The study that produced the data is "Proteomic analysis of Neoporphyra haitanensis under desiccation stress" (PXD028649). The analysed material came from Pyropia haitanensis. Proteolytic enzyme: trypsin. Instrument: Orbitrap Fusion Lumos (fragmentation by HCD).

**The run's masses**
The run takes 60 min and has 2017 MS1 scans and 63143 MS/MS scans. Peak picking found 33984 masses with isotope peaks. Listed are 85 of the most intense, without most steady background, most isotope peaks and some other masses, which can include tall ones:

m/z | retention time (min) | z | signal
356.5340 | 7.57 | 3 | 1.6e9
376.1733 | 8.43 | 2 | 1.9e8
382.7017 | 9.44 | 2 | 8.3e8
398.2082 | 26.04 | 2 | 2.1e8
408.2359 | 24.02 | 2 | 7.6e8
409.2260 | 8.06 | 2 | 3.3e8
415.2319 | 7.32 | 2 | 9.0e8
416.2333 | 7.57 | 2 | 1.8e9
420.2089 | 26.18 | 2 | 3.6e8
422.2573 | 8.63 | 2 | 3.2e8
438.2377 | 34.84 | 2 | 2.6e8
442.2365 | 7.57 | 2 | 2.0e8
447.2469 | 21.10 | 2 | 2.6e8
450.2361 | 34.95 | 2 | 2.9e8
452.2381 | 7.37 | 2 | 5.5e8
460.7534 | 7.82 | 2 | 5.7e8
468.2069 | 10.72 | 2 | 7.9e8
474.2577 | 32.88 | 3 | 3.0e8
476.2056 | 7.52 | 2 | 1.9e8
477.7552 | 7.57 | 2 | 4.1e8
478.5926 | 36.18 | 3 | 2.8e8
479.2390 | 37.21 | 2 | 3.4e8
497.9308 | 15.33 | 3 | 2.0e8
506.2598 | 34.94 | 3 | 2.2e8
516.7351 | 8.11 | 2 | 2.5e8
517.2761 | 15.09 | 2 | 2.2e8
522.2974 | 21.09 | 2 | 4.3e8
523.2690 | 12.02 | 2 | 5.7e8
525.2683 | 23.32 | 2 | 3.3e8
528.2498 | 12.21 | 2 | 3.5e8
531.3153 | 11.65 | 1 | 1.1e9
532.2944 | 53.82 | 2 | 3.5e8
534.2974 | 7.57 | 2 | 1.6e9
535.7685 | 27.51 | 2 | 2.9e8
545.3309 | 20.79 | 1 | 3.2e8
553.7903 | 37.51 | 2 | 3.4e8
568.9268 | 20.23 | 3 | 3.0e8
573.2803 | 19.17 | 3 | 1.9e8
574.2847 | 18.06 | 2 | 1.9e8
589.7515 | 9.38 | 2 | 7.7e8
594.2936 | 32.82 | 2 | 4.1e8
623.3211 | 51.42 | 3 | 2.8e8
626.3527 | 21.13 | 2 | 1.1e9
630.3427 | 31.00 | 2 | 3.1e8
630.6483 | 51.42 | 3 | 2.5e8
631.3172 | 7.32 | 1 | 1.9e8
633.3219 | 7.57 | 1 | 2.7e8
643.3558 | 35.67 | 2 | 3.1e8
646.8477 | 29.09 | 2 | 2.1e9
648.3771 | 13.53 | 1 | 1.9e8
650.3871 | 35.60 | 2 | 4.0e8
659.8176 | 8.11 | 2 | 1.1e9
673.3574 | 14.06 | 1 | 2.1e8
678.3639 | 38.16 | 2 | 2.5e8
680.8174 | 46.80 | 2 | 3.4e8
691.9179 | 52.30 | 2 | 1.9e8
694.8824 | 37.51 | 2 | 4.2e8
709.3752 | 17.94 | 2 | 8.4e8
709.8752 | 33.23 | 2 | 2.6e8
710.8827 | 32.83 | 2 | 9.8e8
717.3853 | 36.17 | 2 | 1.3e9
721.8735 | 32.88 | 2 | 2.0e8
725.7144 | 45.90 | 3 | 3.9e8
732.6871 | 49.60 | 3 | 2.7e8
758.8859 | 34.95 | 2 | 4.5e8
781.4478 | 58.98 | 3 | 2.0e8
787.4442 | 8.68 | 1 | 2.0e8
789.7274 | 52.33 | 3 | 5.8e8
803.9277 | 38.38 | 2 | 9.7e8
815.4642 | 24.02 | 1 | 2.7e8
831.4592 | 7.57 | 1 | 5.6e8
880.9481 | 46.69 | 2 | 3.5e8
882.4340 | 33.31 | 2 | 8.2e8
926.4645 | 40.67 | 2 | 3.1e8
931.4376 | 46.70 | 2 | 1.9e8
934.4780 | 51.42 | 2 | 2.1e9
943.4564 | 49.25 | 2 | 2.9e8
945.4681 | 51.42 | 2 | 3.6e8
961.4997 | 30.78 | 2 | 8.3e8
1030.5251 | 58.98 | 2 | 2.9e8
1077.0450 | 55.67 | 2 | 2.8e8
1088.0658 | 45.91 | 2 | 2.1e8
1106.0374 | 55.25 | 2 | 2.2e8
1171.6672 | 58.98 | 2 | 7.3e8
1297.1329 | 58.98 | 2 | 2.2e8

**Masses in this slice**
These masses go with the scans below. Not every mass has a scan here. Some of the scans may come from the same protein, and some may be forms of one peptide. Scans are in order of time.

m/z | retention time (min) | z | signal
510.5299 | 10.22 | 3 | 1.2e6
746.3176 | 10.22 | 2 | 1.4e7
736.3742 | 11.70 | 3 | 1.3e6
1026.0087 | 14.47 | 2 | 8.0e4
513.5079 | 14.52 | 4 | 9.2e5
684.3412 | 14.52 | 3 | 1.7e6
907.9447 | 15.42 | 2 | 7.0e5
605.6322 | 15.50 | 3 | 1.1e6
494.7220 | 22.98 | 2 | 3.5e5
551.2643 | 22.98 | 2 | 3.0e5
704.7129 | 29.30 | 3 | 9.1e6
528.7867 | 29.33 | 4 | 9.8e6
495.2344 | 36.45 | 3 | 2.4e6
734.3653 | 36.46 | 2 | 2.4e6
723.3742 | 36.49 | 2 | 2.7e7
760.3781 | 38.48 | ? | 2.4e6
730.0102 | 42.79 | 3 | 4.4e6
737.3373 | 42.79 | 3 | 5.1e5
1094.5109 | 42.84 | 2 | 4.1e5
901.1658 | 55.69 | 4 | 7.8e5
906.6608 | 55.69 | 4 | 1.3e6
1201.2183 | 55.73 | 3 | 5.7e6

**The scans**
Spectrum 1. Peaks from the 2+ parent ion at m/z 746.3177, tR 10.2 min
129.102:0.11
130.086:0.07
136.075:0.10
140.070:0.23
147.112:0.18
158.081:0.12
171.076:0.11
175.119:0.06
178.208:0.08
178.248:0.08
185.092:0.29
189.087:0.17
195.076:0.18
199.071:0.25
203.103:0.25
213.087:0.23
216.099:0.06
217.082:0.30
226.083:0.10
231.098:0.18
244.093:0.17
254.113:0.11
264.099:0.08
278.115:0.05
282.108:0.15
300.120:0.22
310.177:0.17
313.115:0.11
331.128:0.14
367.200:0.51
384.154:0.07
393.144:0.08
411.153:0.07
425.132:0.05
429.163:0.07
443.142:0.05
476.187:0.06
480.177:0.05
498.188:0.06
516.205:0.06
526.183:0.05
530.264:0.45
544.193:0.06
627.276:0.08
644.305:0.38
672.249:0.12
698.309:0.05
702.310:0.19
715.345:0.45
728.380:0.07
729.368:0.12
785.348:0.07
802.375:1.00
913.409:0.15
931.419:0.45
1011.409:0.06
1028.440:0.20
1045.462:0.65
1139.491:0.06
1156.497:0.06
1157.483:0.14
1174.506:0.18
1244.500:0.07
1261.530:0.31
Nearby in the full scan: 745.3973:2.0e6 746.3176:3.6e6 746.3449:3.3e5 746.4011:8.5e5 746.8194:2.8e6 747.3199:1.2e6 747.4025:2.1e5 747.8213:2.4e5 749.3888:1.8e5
Peak annotations: y1 at 147.112; y2 at 310.177; y3 at 367.200; y4 at 530.264; y5 at 644.305; y6 at 715.345; y7 at 802.375; y8 at 931.419; y9 at 1045.462; y10 at 1174.506; y11 at 1261.530; b2 at 231.098; y1-H2O at 129.102; y1-NH3 at 130.086; y5-NH3 at 627.276; y6-NH3 at 698.309; y7-NH3 at 785.348; y8-H2O at 913.409; y9-NH3 at 1028.440; y10-H2O at 1156.497; y10-NH3 at 1157.483; y11-NH3 at 1244.500; b2-H2O at 213.087; b3-H2O at 300.120; b4-H2O at 429.163; b5-NH3 at 544.193; b6-H2O at 672.249; a2 at 203.103; int. TS-H2O at 171.076; int. TS at 189.087; int. SE-H2O at 199.071; int. EN-CO at 216.099; int. SE at 217.082; int. EN-H2O at 226.083; int. EN at 244.093; int. NY at 278.115; int. SEN-H2O at 313.115; int. SEN at 331.128; int. YGY at 384.154; immonium Y at 136.075
Best match: ETSENESANYGYK [confident, 99%]

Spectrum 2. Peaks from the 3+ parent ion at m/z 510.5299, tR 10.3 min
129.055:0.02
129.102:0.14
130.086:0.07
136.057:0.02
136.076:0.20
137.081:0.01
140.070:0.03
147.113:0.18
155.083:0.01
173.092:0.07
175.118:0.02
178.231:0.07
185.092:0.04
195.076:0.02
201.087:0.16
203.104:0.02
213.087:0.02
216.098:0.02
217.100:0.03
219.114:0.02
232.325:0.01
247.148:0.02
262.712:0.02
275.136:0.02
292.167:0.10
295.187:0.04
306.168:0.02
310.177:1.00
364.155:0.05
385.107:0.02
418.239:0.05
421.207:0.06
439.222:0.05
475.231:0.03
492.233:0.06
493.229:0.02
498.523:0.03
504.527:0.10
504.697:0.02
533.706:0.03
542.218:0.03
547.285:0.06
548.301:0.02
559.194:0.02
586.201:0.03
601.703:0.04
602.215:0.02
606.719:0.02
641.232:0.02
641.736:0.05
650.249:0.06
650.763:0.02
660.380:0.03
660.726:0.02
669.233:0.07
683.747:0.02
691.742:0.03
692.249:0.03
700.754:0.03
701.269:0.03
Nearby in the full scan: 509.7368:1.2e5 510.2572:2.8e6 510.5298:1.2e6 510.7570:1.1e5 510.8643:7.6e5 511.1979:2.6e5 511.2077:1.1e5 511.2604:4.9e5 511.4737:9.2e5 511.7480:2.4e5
Peak annotations: y1 at 147.113; y2 at 310.177; y10++ at 606.719; y11++ at 650.249; y12++ at 700.754; y1-H2O at 129.102; y1-NH3 at 130.086; y2-H2O at 292.167; y11-H2O++ at 641.232; y11-NH3++ at 641.736; y12-NH3++ at 692.249; b2-H2O at 213.087; a2 at 203.104; parent-H2O+++ at 504.527; immonium Y at 136.076; immonium Y iso1 at 137.081
Best match: ETSENESANYGYK plus a calcium ion in place of two protons (+37.947 Da), site not determined [unlikely, 35%]

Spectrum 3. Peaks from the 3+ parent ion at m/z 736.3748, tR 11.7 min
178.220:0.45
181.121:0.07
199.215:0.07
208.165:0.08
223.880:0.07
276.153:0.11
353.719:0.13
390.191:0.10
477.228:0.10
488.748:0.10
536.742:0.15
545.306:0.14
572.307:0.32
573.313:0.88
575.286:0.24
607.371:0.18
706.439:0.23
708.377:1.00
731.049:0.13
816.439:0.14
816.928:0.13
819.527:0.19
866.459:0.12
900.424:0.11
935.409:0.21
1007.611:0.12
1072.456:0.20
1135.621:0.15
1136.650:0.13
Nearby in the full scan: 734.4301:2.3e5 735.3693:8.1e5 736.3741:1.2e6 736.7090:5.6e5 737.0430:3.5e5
Peak annotations: y2 at 276.153; y3 at 390.191; y4 at 477.228; y8 at 935.409; y9 at 1072.456; b5 at 607.371; b6 at 706.439; b6++ at 353.719; b7 at 819.527; b9 at 1007.611
Best match: RVHTIVISTQHDDEVSNEK [confident, 99%]

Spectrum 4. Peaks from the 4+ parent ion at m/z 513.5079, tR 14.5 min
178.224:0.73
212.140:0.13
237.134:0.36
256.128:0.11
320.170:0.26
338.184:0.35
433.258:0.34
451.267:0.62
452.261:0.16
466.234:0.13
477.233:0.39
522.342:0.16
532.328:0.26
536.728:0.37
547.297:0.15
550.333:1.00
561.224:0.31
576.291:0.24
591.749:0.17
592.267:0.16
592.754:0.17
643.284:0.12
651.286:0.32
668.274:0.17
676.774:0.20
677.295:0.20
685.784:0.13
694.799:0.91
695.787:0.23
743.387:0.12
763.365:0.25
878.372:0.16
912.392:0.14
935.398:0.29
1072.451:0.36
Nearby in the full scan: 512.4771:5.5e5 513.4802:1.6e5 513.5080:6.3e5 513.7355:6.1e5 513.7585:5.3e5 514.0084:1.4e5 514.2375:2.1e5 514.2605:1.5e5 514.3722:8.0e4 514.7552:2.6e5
Relative to scan 3, the neutral mass is about 156.10 Da lighter. Shared peaks include scan 3's y4, y8 and y9. Moved by the same mass: that scan's b5 to 451.267 (b4 here), b6 to 550.333 (b5 here).
Peak annotations: y4 at 477.233; y5 at 576.291; y8 at 935.398; y9 at 1072.451; y9++ at 536.728; y11++ at 651.286; y12++ at 694.799; b2 at 237.134; b3 at 338.184; b4 at 451.267; b5 at 550.333; y10-H2O++ at 591.749; y12-H2O++ at 685.784; b3-H2O at 320.170; b4-H2O at 433.258; b5-H2O at 532.328; a5 at 522.342
Best match: VHTIVISTQHDDEVSNEK [confident, 99%]

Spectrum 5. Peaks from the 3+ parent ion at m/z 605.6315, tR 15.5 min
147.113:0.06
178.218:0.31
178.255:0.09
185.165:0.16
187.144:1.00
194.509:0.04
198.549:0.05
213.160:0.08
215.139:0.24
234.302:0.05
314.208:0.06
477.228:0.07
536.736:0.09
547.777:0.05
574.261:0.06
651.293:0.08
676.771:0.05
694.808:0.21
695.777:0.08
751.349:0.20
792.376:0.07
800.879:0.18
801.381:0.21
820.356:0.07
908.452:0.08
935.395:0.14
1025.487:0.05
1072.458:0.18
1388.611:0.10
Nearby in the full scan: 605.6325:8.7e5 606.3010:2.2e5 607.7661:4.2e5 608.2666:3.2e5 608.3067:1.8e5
Relative to scan 4, the neutral mass is about 236.13 Da lighter. Recurring here: that scan's y4, y8, y9, y9++, y11++ and y12++. Moved by the same mass: scan 4's b4 to 215.139 (b2 here), b5 to 314.208 (b3 here).
Peak annotations: y1 at 147.113; y4 at 477.228; y7 at 820.356; y8 at 935.395; y9 at 1072.458; y9++ at 536.736; y11++ at 651.293; y12 at 1388.611; y12++ at 694.808; y13++ at 751.349; y14++ at 800.879; b2 at 215.139; b3 at 314.208; y14-NH3++ at 792.376; a2 at 187.144; int. IV-CO at 185.165; int. IV at 213.160; y14++ iso1 at 801.381
Best match: TIVISTQHDDEVSNEK [confident, 99%]

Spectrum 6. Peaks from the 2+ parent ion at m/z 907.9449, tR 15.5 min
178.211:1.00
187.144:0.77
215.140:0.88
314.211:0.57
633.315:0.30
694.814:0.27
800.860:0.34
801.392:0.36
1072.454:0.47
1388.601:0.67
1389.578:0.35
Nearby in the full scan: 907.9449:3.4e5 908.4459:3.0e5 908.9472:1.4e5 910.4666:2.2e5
The same neutral mass as scan 5, at another charge and at about the same time. The peaks in common include that scan's b2, b3, y9 and y12.
Peak annotations: y9 at 1072.454; y12 at 1388.601; b2 at 215.140; b3 at 314.211; a2 at 187.144
Best match: TIVISTQHDDEVSNEK [probable, 90%]

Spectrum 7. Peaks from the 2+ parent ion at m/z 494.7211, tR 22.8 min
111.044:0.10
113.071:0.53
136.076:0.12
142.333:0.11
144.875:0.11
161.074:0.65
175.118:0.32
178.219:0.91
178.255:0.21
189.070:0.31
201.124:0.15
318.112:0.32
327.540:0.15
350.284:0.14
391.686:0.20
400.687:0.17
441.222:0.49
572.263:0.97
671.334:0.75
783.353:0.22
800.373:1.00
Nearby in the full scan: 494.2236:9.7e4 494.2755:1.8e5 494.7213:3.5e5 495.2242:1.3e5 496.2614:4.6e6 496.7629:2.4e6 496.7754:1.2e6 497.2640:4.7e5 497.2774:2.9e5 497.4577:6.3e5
Peak annotations: y1 at 175.118; y3 at 441.222; y4 at 572.263; y5 at 671.334; y6 at 800.373; y6++ at 400.687; b2 at 189.070; b3 at 318.112; y6-NH3 at 783.353; y6-H2O++ at 391.686; a2 at 161.074
Best match: GMEVMHER [confident, 99%]

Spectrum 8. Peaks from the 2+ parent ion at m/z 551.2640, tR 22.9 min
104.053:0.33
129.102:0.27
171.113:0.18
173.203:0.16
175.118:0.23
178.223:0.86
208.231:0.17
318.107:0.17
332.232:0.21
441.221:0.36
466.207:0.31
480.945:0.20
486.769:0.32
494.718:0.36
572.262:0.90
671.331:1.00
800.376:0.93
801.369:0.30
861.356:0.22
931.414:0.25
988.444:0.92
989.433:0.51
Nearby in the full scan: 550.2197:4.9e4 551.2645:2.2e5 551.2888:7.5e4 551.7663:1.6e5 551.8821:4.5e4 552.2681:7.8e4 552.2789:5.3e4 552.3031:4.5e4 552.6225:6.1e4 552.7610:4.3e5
Compared with scan 7, this peptide measures about 113.09 Da heavier. The two peak together, so the shorter may have broken off the longer in the ion source. Recurring here: that scan's y1, y3, y4, y5 and y6.
Peak annotations: y1 at 175.118; y3 at 441.221; y4 at 572.262; y5 at 671.331; y6 at 800.376; y7 at 931.414; y7++ at 466.207; y8 at 988.444; y8++ at 494.718; b2 at 171.113; immonium M at 104.053
Best match: LGMEVMHER [confident, 99%]

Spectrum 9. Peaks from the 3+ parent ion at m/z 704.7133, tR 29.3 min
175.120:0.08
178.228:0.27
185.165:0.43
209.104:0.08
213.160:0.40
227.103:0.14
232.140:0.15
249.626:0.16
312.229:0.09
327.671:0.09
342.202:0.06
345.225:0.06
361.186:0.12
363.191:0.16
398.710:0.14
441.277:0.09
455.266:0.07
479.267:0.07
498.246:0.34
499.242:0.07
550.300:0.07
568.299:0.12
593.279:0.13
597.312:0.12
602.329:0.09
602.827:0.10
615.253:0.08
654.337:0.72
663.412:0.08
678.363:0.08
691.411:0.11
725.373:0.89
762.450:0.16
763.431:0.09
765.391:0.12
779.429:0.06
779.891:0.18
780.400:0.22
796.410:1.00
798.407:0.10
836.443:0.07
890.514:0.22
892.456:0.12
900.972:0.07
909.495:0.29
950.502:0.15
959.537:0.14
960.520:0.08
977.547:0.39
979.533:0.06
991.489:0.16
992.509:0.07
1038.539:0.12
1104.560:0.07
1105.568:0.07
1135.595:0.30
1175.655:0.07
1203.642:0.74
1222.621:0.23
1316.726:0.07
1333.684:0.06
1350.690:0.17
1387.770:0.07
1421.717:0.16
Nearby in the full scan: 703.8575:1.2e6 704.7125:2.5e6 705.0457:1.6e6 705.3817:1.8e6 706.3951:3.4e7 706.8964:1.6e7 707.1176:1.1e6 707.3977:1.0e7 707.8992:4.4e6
Peak annotations: y1 at 175.120; y2 at 232.140; y3 at 361.186; y4 at 498.246; y4++ at 249.626; y5 at 597.312; y6 at 654.337; y6++ at 327.671; y7 at 725.373; y7++ at 363.191; y8 at 796.410; y8++ at 398.710; y9 at 909.495; y10 at 1038.539; y11 at 1135.595; y11++ at 568.299; y12 at 1222.621; y13 at 1350.690; y14 at 1421.717; y15++ at 779.891; y16++ at 836.443; y17++ at 900.972; y18++ at 950.502; b2 at 213.160; b3 at 312.229; b4 at 441.277; b6 at 691.411; b7 at 762.450; b8 at 890.514; b9 at 977.547; b11 at 1203.642; b11++ at 602.329; b12 at 1316.726; b13 at 1387.770; y9-NH3 at 892.456; b9-H2O at 959.537; b9-NH3 at 960.520; a2 at 185.165; a11 at 1175.655; int. HA at 209.104; int. PE at 227.103; int. LVE at 342.202; int. VELH at 479.267; b11++ iso1 at 602.827; y15++ iso1 at 780.400
Best match: VLVELHAQSPEIAAGVHEGR [confident, 99%]

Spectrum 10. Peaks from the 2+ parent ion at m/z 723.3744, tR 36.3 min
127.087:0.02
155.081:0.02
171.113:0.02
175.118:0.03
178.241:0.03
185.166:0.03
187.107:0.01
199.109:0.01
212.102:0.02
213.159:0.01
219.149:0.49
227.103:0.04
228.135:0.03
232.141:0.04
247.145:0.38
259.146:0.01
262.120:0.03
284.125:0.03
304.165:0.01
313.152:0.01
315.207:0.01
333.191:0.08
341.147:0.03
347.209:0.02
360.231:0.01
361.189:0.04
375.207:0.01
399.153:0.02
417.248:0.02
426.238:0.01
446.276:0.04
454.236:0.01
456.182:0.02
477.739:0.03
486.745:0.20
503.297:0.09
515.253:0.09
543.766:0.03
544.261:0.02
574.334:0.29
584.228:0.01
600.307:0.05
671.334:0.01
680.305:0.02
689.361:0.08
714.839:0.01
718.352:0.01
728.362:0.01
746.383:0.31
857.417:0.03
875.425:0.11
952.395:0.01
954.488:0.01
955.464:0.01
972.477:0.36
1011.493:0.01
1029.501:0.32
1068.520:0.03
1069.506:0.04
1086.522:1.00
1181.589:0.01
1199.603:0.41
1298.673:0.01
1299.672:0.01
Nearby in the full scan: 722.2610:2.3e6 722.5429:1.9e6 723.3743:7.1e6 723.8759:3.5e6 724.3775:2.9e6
Peak annotations: y1 at 175.118; y2 at 232.141; y3 at 333.191; y4 at 446.276; y5 at 503.297; y6 at 574.334; y7 at 689.361; y8 at 746.383; y9 at 875.425; y10 at 972.477; y10++ at 486.745; y11 at 1029.501; y11++ at 515.253; y12 at 1086.522; y12++ at 543.766; y13 at 1199.603; y13++ at 600.307; y14 at 1298.673; b2 at 247.145; b3 at 360.231; b4 at 417.248; y9-H2O at 857.417; y10-H2O++ at 477.739; y11-H2O at 1011.493; y12-H2O at 1068.520; y12-NH3 at 1069.506; y13-H2O at 1181.589; a2 at 219.149; int. GP-CO at 127.087; int. GP at 155.081; int. IG at 171.113; int. VI-CO at 185.166; int. PE-CO at 199.109; int. GGP at 212.102; int. VI at 213.159; int. PE at 227.103; int. IGG at 228.135; int. GPE at 284.125; int. GGPE at 341.147; int. PEGD at 399.153; y14 iso1 at 1299.672
Best match: FVIGGPEGDAGLTGR [confident, 99%]

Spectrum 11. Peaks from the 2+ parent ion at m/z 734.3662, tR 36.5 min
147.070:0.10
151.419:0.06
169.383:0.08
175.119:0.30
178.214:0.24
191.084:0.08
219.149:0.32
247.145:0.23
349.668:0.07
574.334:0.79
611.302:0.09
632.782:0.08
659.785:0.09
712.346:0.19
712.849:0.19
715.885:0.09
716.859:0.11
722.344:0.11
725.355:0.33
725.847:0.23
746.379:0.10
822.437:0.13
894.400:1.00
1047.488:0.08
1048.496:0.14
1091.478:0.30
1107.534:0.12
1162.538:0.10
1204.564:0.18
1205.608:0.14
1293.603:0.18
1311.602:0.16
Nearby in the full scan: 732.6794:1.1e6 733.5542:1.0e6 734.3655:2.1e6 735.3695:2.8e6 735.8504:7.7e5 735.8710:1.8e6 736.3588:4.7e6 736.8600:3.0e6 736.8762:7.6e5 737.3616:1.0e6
Peak annotations: none
Best match: not identified

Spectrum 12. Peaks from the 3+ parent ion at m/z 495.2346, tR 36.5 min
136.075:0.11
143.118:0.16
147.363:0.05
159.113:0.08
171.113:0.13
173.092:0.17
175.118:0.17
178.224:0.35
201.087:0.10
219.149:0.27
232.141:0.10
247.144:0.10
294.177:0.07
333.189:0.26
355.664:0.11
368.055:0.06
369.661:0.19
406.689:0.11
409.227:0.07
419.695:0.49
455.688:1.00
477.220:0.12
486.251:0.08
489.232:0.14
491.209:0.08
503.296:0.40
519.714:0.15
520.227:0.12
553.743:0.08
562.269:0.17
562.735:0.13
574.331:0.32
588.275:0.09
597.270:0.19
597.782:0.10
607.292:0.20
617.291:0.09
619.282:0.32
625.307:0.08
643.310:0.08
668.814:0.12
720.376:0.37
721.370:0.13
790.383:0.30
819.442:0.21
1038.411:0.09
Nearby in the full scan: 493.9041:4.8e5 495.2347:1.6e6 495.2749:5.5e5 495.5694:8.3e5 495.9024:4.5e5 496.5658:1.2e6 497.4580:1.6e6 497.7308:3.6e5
Relative to scan 10, the neutral mass is about 37.95 Da heavier. Recurring here: scan 10's b2, y1, y2, y3, y5 and y6. Shifted by that mass, divided by the ion's charge: scan 10's y12++ to 562.735, y13++ to 619.282.
Peak annotations: y1 at 175.118; y2 at 232.141; y3 at 333.189; y5 at 503.296; y6 at 574.331; y12++ at 562.735; y13++ at 619.282; y14++ at 668.814; b2 at 247.144; b11 at 1038.411; a2 at 219.149; parent-H2O+++ at 489.232
Best match: FVIGGPEGDAGLTGR + a calcium ion in place of two protons (+37.947 Da) (site open) [probable, 90%]

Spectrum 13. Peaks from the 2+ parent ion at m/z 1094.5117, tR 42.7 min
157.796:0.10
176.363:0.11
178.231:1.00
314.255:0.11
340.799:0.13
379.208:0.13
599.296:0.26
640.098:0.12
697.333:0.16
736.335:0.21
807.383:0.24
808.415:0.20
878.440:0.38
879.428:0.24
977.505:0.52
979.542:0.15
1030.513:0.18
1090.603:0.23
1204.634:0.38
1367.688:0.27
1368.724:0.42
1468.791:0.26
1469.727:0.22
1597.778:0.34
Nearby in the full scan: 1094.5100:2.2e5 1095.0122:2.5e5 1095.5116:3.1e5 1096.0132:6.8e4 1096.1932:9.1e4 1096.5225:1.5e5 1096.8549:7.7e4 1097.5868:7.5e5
Peak annotations: y3 at 379.208; y5 at 599.296; y7 at 807.383; y8 at 878.440; y9 at 977.505; y11 at 1204.634; y12 at 1367.688; y14 at 1597.778
Best match: FGQEEETYNIVAAHGYFGR [probable, 90%]

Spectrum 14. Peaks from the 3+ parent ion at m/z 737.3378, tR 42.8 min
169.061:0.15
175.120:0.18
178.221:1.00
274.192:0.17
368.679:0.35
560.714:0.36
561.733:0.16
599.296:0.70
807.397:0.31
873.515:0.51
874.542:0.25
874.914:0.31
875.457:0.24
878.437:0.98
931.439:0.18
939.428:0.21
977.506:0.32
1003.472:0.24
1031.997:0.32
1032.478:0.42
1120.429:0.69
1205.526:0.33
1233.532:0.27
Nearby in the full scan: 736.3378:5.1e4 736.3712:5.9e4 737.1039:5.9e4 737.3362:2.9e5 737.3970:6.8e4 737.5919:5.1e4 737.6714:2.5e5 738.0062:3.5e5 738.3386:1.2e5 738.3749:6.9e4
Against scan 13, this peptide measures about 21.98 Da heavier. Shared peaks include that scan's y5, y7, y8 and y9.
Peak annotations: y1 at 175.120; y5 at 599.296; y6++ at 368.679; y7 at 807.397; y8 at 878.437; y9 at 977.506; y15++ at 874.914; y16++ at 939.428; y17++ at 1003.472; b9 at 1120.429; b10 at 1233.532; a10 at 1205.526
Best match: FGQEEETYNIVAAHGYFGR + a sodium ion in place of a proton (+21.982 Da) (site open) [probable, 90%]

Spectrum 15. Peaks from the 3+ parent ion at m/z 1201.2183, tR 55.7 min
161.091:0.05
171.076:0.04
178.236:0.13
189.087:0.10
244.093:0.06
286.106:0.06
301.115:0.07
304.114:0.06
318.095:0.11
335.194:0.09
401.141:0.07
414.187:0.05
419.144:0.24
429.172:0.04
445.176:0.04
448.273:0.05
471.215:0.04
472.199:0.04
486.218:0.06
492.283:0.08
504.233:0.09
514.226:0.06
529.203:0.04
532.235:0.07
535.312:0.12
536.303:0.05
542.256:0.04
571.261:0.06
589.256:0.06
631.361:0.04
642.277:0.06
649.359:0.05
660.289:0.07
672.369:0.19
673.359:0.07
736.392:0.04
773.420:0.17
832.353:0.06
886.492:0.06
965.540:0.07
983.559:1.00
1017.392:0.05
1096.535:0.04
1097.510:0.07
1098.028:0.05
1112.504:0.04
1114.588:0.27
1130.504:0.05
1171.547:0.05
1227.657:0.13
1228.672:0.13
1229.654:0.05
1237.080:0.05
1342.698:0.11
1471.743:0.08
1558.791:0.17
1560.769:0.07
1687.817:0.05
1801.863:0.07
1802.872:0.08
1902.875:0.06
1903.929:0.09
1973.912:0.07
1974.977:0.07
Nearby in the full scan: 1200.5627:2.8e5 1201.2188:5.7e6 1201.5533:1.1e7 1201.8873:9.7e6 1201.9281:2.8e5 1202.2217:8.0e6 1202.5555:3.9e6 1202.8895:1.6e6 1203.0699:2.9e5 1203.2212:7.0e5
Peak annotations: y3 at 335.194; y4 at 448.273; y5 at 535.312; y6 at 672.369; y7 at 773.420; y8 at 886.492; y9 at 983.559; y9++ at 492.283; y10 at 1114.588; y11 at 1227.657; y12 at 1342.698; y13 at 1471.743; y14 at 1558.791; y15 at 1687.817; y16 at 1801.863; y17 at 1902.875; y18 at 1973.912; y20++ at 1097.510; b2 at 189.087; b3 at 304.114; b4 at 419.144; b5 at 532.235; b6 at 589.256; b7 at 660.289; b11 at 1017.392; b12 at 1130.504; y9-H2O at 965.540; b2-H2O at 171.076; b3-H2O at 286.106; b7-H2O at 642.277; b12-H2O at 1112.504; a2 at 161.091; a5 at 504.233; int. DQ at 244.093; int. GDQ at 301.115; int. SDD at 318.095; y16 iso1 at 1802.872
Best match: TSDDLGAGDQGIMFGYATNESEDLMPLTHSLSTK [confident, 99%]

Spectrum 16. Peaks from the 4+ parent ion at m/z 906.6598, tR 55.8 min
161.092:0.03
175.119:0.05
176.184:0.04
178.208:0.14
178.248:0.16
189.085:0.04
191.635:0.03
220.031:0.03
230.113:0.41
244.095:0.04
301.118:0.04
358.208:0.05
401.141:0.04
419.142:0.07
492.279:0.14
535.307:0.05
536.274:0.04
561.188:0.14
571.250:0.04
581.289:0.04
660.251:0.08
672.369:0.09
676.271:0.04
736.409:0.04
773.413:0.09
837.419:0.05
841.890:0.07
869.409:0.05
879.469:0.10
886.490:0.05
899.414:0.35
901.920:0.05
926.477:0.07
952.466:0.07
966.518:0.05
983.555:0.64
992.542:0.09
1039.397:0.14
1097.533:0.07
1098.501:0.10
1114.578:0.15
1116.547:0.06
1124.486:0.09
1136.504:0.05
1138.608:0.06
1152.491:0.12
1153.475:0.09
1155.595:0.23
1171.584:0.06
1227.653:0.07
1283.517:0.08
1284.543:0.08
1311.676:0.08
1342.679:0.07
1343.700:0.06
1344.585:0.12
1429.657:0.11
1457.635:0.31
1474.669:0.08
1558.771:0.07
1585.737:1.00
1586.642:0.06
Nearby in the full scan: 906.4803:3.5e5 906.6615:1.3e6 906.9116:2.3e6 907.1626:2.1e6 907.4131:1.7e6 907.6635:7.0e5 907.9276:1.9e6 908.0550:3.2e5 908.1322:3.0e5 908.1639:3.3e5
Peak annotations: y5 at 535.307; y6 at 672.369; y7 at 773.413; y8 at 886.490; y9 at 983.555; y9++ at 492.279; y10 at 1114.578; y11 at 1227.653; y12 at 1342.679; y14 at 1558.771; y20++ at 1097.533; b2 at 189.085; b4 at 419.142; b11 at 1039.397; b12 at 1152.491; b13 at 1283.517; y9-NH3 at 966.518; a2 at 161.092; a12 at 1124.486
Best match: TSDDLGAGDQGIMFGYATNESEDLMPLTHSLSTK with a sodium ion in place of a proton (+21.982 Da); the site is not settled [possible, 40%]

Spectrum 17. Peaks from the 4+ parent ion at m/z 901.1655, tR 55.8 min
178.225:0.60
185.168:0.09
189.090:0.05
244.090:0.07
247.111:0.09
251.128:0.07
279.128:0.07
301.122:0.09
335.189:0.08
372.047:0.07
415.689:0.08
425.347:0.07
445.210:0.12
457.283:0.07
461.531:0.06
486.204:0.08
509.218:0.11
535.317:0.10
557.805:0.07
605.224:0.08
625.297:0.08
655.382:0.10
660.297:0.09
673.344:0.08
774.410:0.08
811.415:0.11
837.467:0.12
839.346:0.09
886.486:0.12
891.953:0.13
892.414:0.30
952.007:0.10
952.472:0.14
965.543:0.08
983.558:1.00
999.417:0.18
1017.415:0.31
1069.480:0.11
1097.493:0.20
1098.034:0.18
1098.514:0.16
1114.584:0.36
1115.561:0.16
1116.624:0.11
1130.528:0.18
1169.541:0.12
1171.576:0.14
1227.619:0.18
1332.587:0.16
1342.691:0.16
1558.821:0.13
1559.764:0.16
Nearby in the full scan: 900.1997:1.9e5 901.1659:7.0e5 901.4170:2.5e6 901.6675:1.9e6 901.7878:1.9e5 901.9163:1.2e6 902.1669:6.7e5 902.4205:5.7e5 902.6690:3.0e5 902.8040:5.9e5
The same neutral mass as scan 15, at another charge and at about the same time. Recurring here: scan 15's b2, b11, y3, y5, y8, y9, y10 and y12.
Peak annotations: y3 at 335.189; y5 at 535.317; y8 at 886.486; y9 at 983.558; y10 at 1114.584; y10++ at 557.805; y12 at 1342.691; b2 at 189.090; b11 at 1017.415; y9-H2O at 965.543; y16-H2O++ at 892.414; b11-H2O at 999.417
Best match: TSDDLGAGDQGIMFGYATNESEDLMPLTHSLSTK [possible, 60%]

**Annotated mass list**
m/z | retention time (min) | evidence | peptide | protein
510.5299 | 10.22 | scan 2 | ETSENESANYGYK and a calcium ion in place of two protons (+37.947 Da), position not fixed by the fragments (only a guess) | psbA, if the peptide is right
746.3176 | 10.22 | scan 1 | ETSENESANYGYK | psbA
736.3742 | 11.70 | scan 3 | RVHTIVISTQHDDEVSNEK | Uncharacterized protein (A0ACC3C0V2)
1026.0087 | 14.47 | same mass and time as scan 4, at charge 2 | VHTIVISTQHDDEVSNEK | Uncharacterized protein (A0ACC3C0V2)
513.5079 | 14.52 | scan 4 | VHTIVISTQHDDEVSNEK | Uncharacterized protein (A0ACC3C0V2)
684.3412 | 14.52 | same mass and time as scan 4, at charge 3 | VHTIVISTQHDDEVSNEK | Uncharacterized protein (A0ACC3C0V2)
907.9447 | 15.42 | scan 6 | TIVISTQHDDEVSNEK | Uncharacterized protein (A0ACC3C0V2)
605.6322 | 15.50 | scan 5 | TIVISTQHDDEVSNEK | Uncharacterized protein (A0ACC3C0V2)
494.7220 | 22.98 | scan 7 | GMEVMHER | psbA
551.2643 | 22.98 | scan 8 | LGMEVMHER | psbA
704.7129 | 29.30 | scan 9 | VLVELHAQSPEIAAGVHEGR | Uncharacterized protein (A0ACC3C0V2)
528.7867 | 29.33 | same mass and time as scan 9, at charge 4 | VLVELHAQSPEIAAGVHEGR | Uncharacterized protein (A0ACC3C0V2)
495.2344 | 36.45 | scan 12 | FVIGGPEGDAGLTGR, carrying a calcium ion in place of two protons (+37.947 Da) at an undetermined site | Uncharacterized protein (A0ACC3C0V2)
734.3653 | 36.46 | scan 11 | not assigned | -
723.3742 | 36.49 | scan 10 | FVIGGPEGDAGLTGR | Uncharacterized protein (A0ACC3C0V2)
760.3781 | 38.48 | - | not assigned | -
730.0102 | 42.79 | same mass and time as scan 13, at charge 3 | FGQEEETYNIVAAHGYFGR | psbA
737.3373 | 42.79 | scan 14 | FGQEEETYNIVAAHGYFGR with a sodium ion in place of a proton (+21.982 Da) (unlocalised) | psbA
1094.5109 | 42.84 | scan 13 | FGQEEETYNIVAAHGYFGR | psbA
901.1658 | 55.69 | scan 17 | TSDDLGAGDQGIMFGYATNESEDLMPLTHSLSTK (uncertain) | Uncharacterized protein (A0ACC3C0V2), if the peptide is right
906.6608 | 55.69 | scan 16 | TSDDLGAGDQGIMFGYATNESEDLMPLTHSLSTK + a sodium ion in place of a proton (+21.982 Da) (site open) (only a guess) | Uncharacterized protein (A0ACC3C0V2), if the peptide is right
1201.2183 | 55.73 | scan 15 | TSDDLGAGDQGIMFGYATNESEDLMPLTHSLSTK | Uncharacterized protein (A0ACC3C0V2)

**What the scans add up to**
- Scans 1, 7, 8, 13 and 14: 4 peptides of Photosystem II protein D1 (psbA, Q1XDS5, Pyropia yezoensis). These scans cover residues 226-257 and 326-334 of its 360 residues. Scan 2 may belong here too.
- Scans 3, 4, 5, 6, 9, 10, 12 and 15: 6 peptides of Uncharacterized protein (I4F81_006331, A0ACC3C0V2, Pyropia yezoensis). These scans cover residues 98-151, 191-209 and 242-256 of its 387 residues. Scans 16 and 17 may belong here too.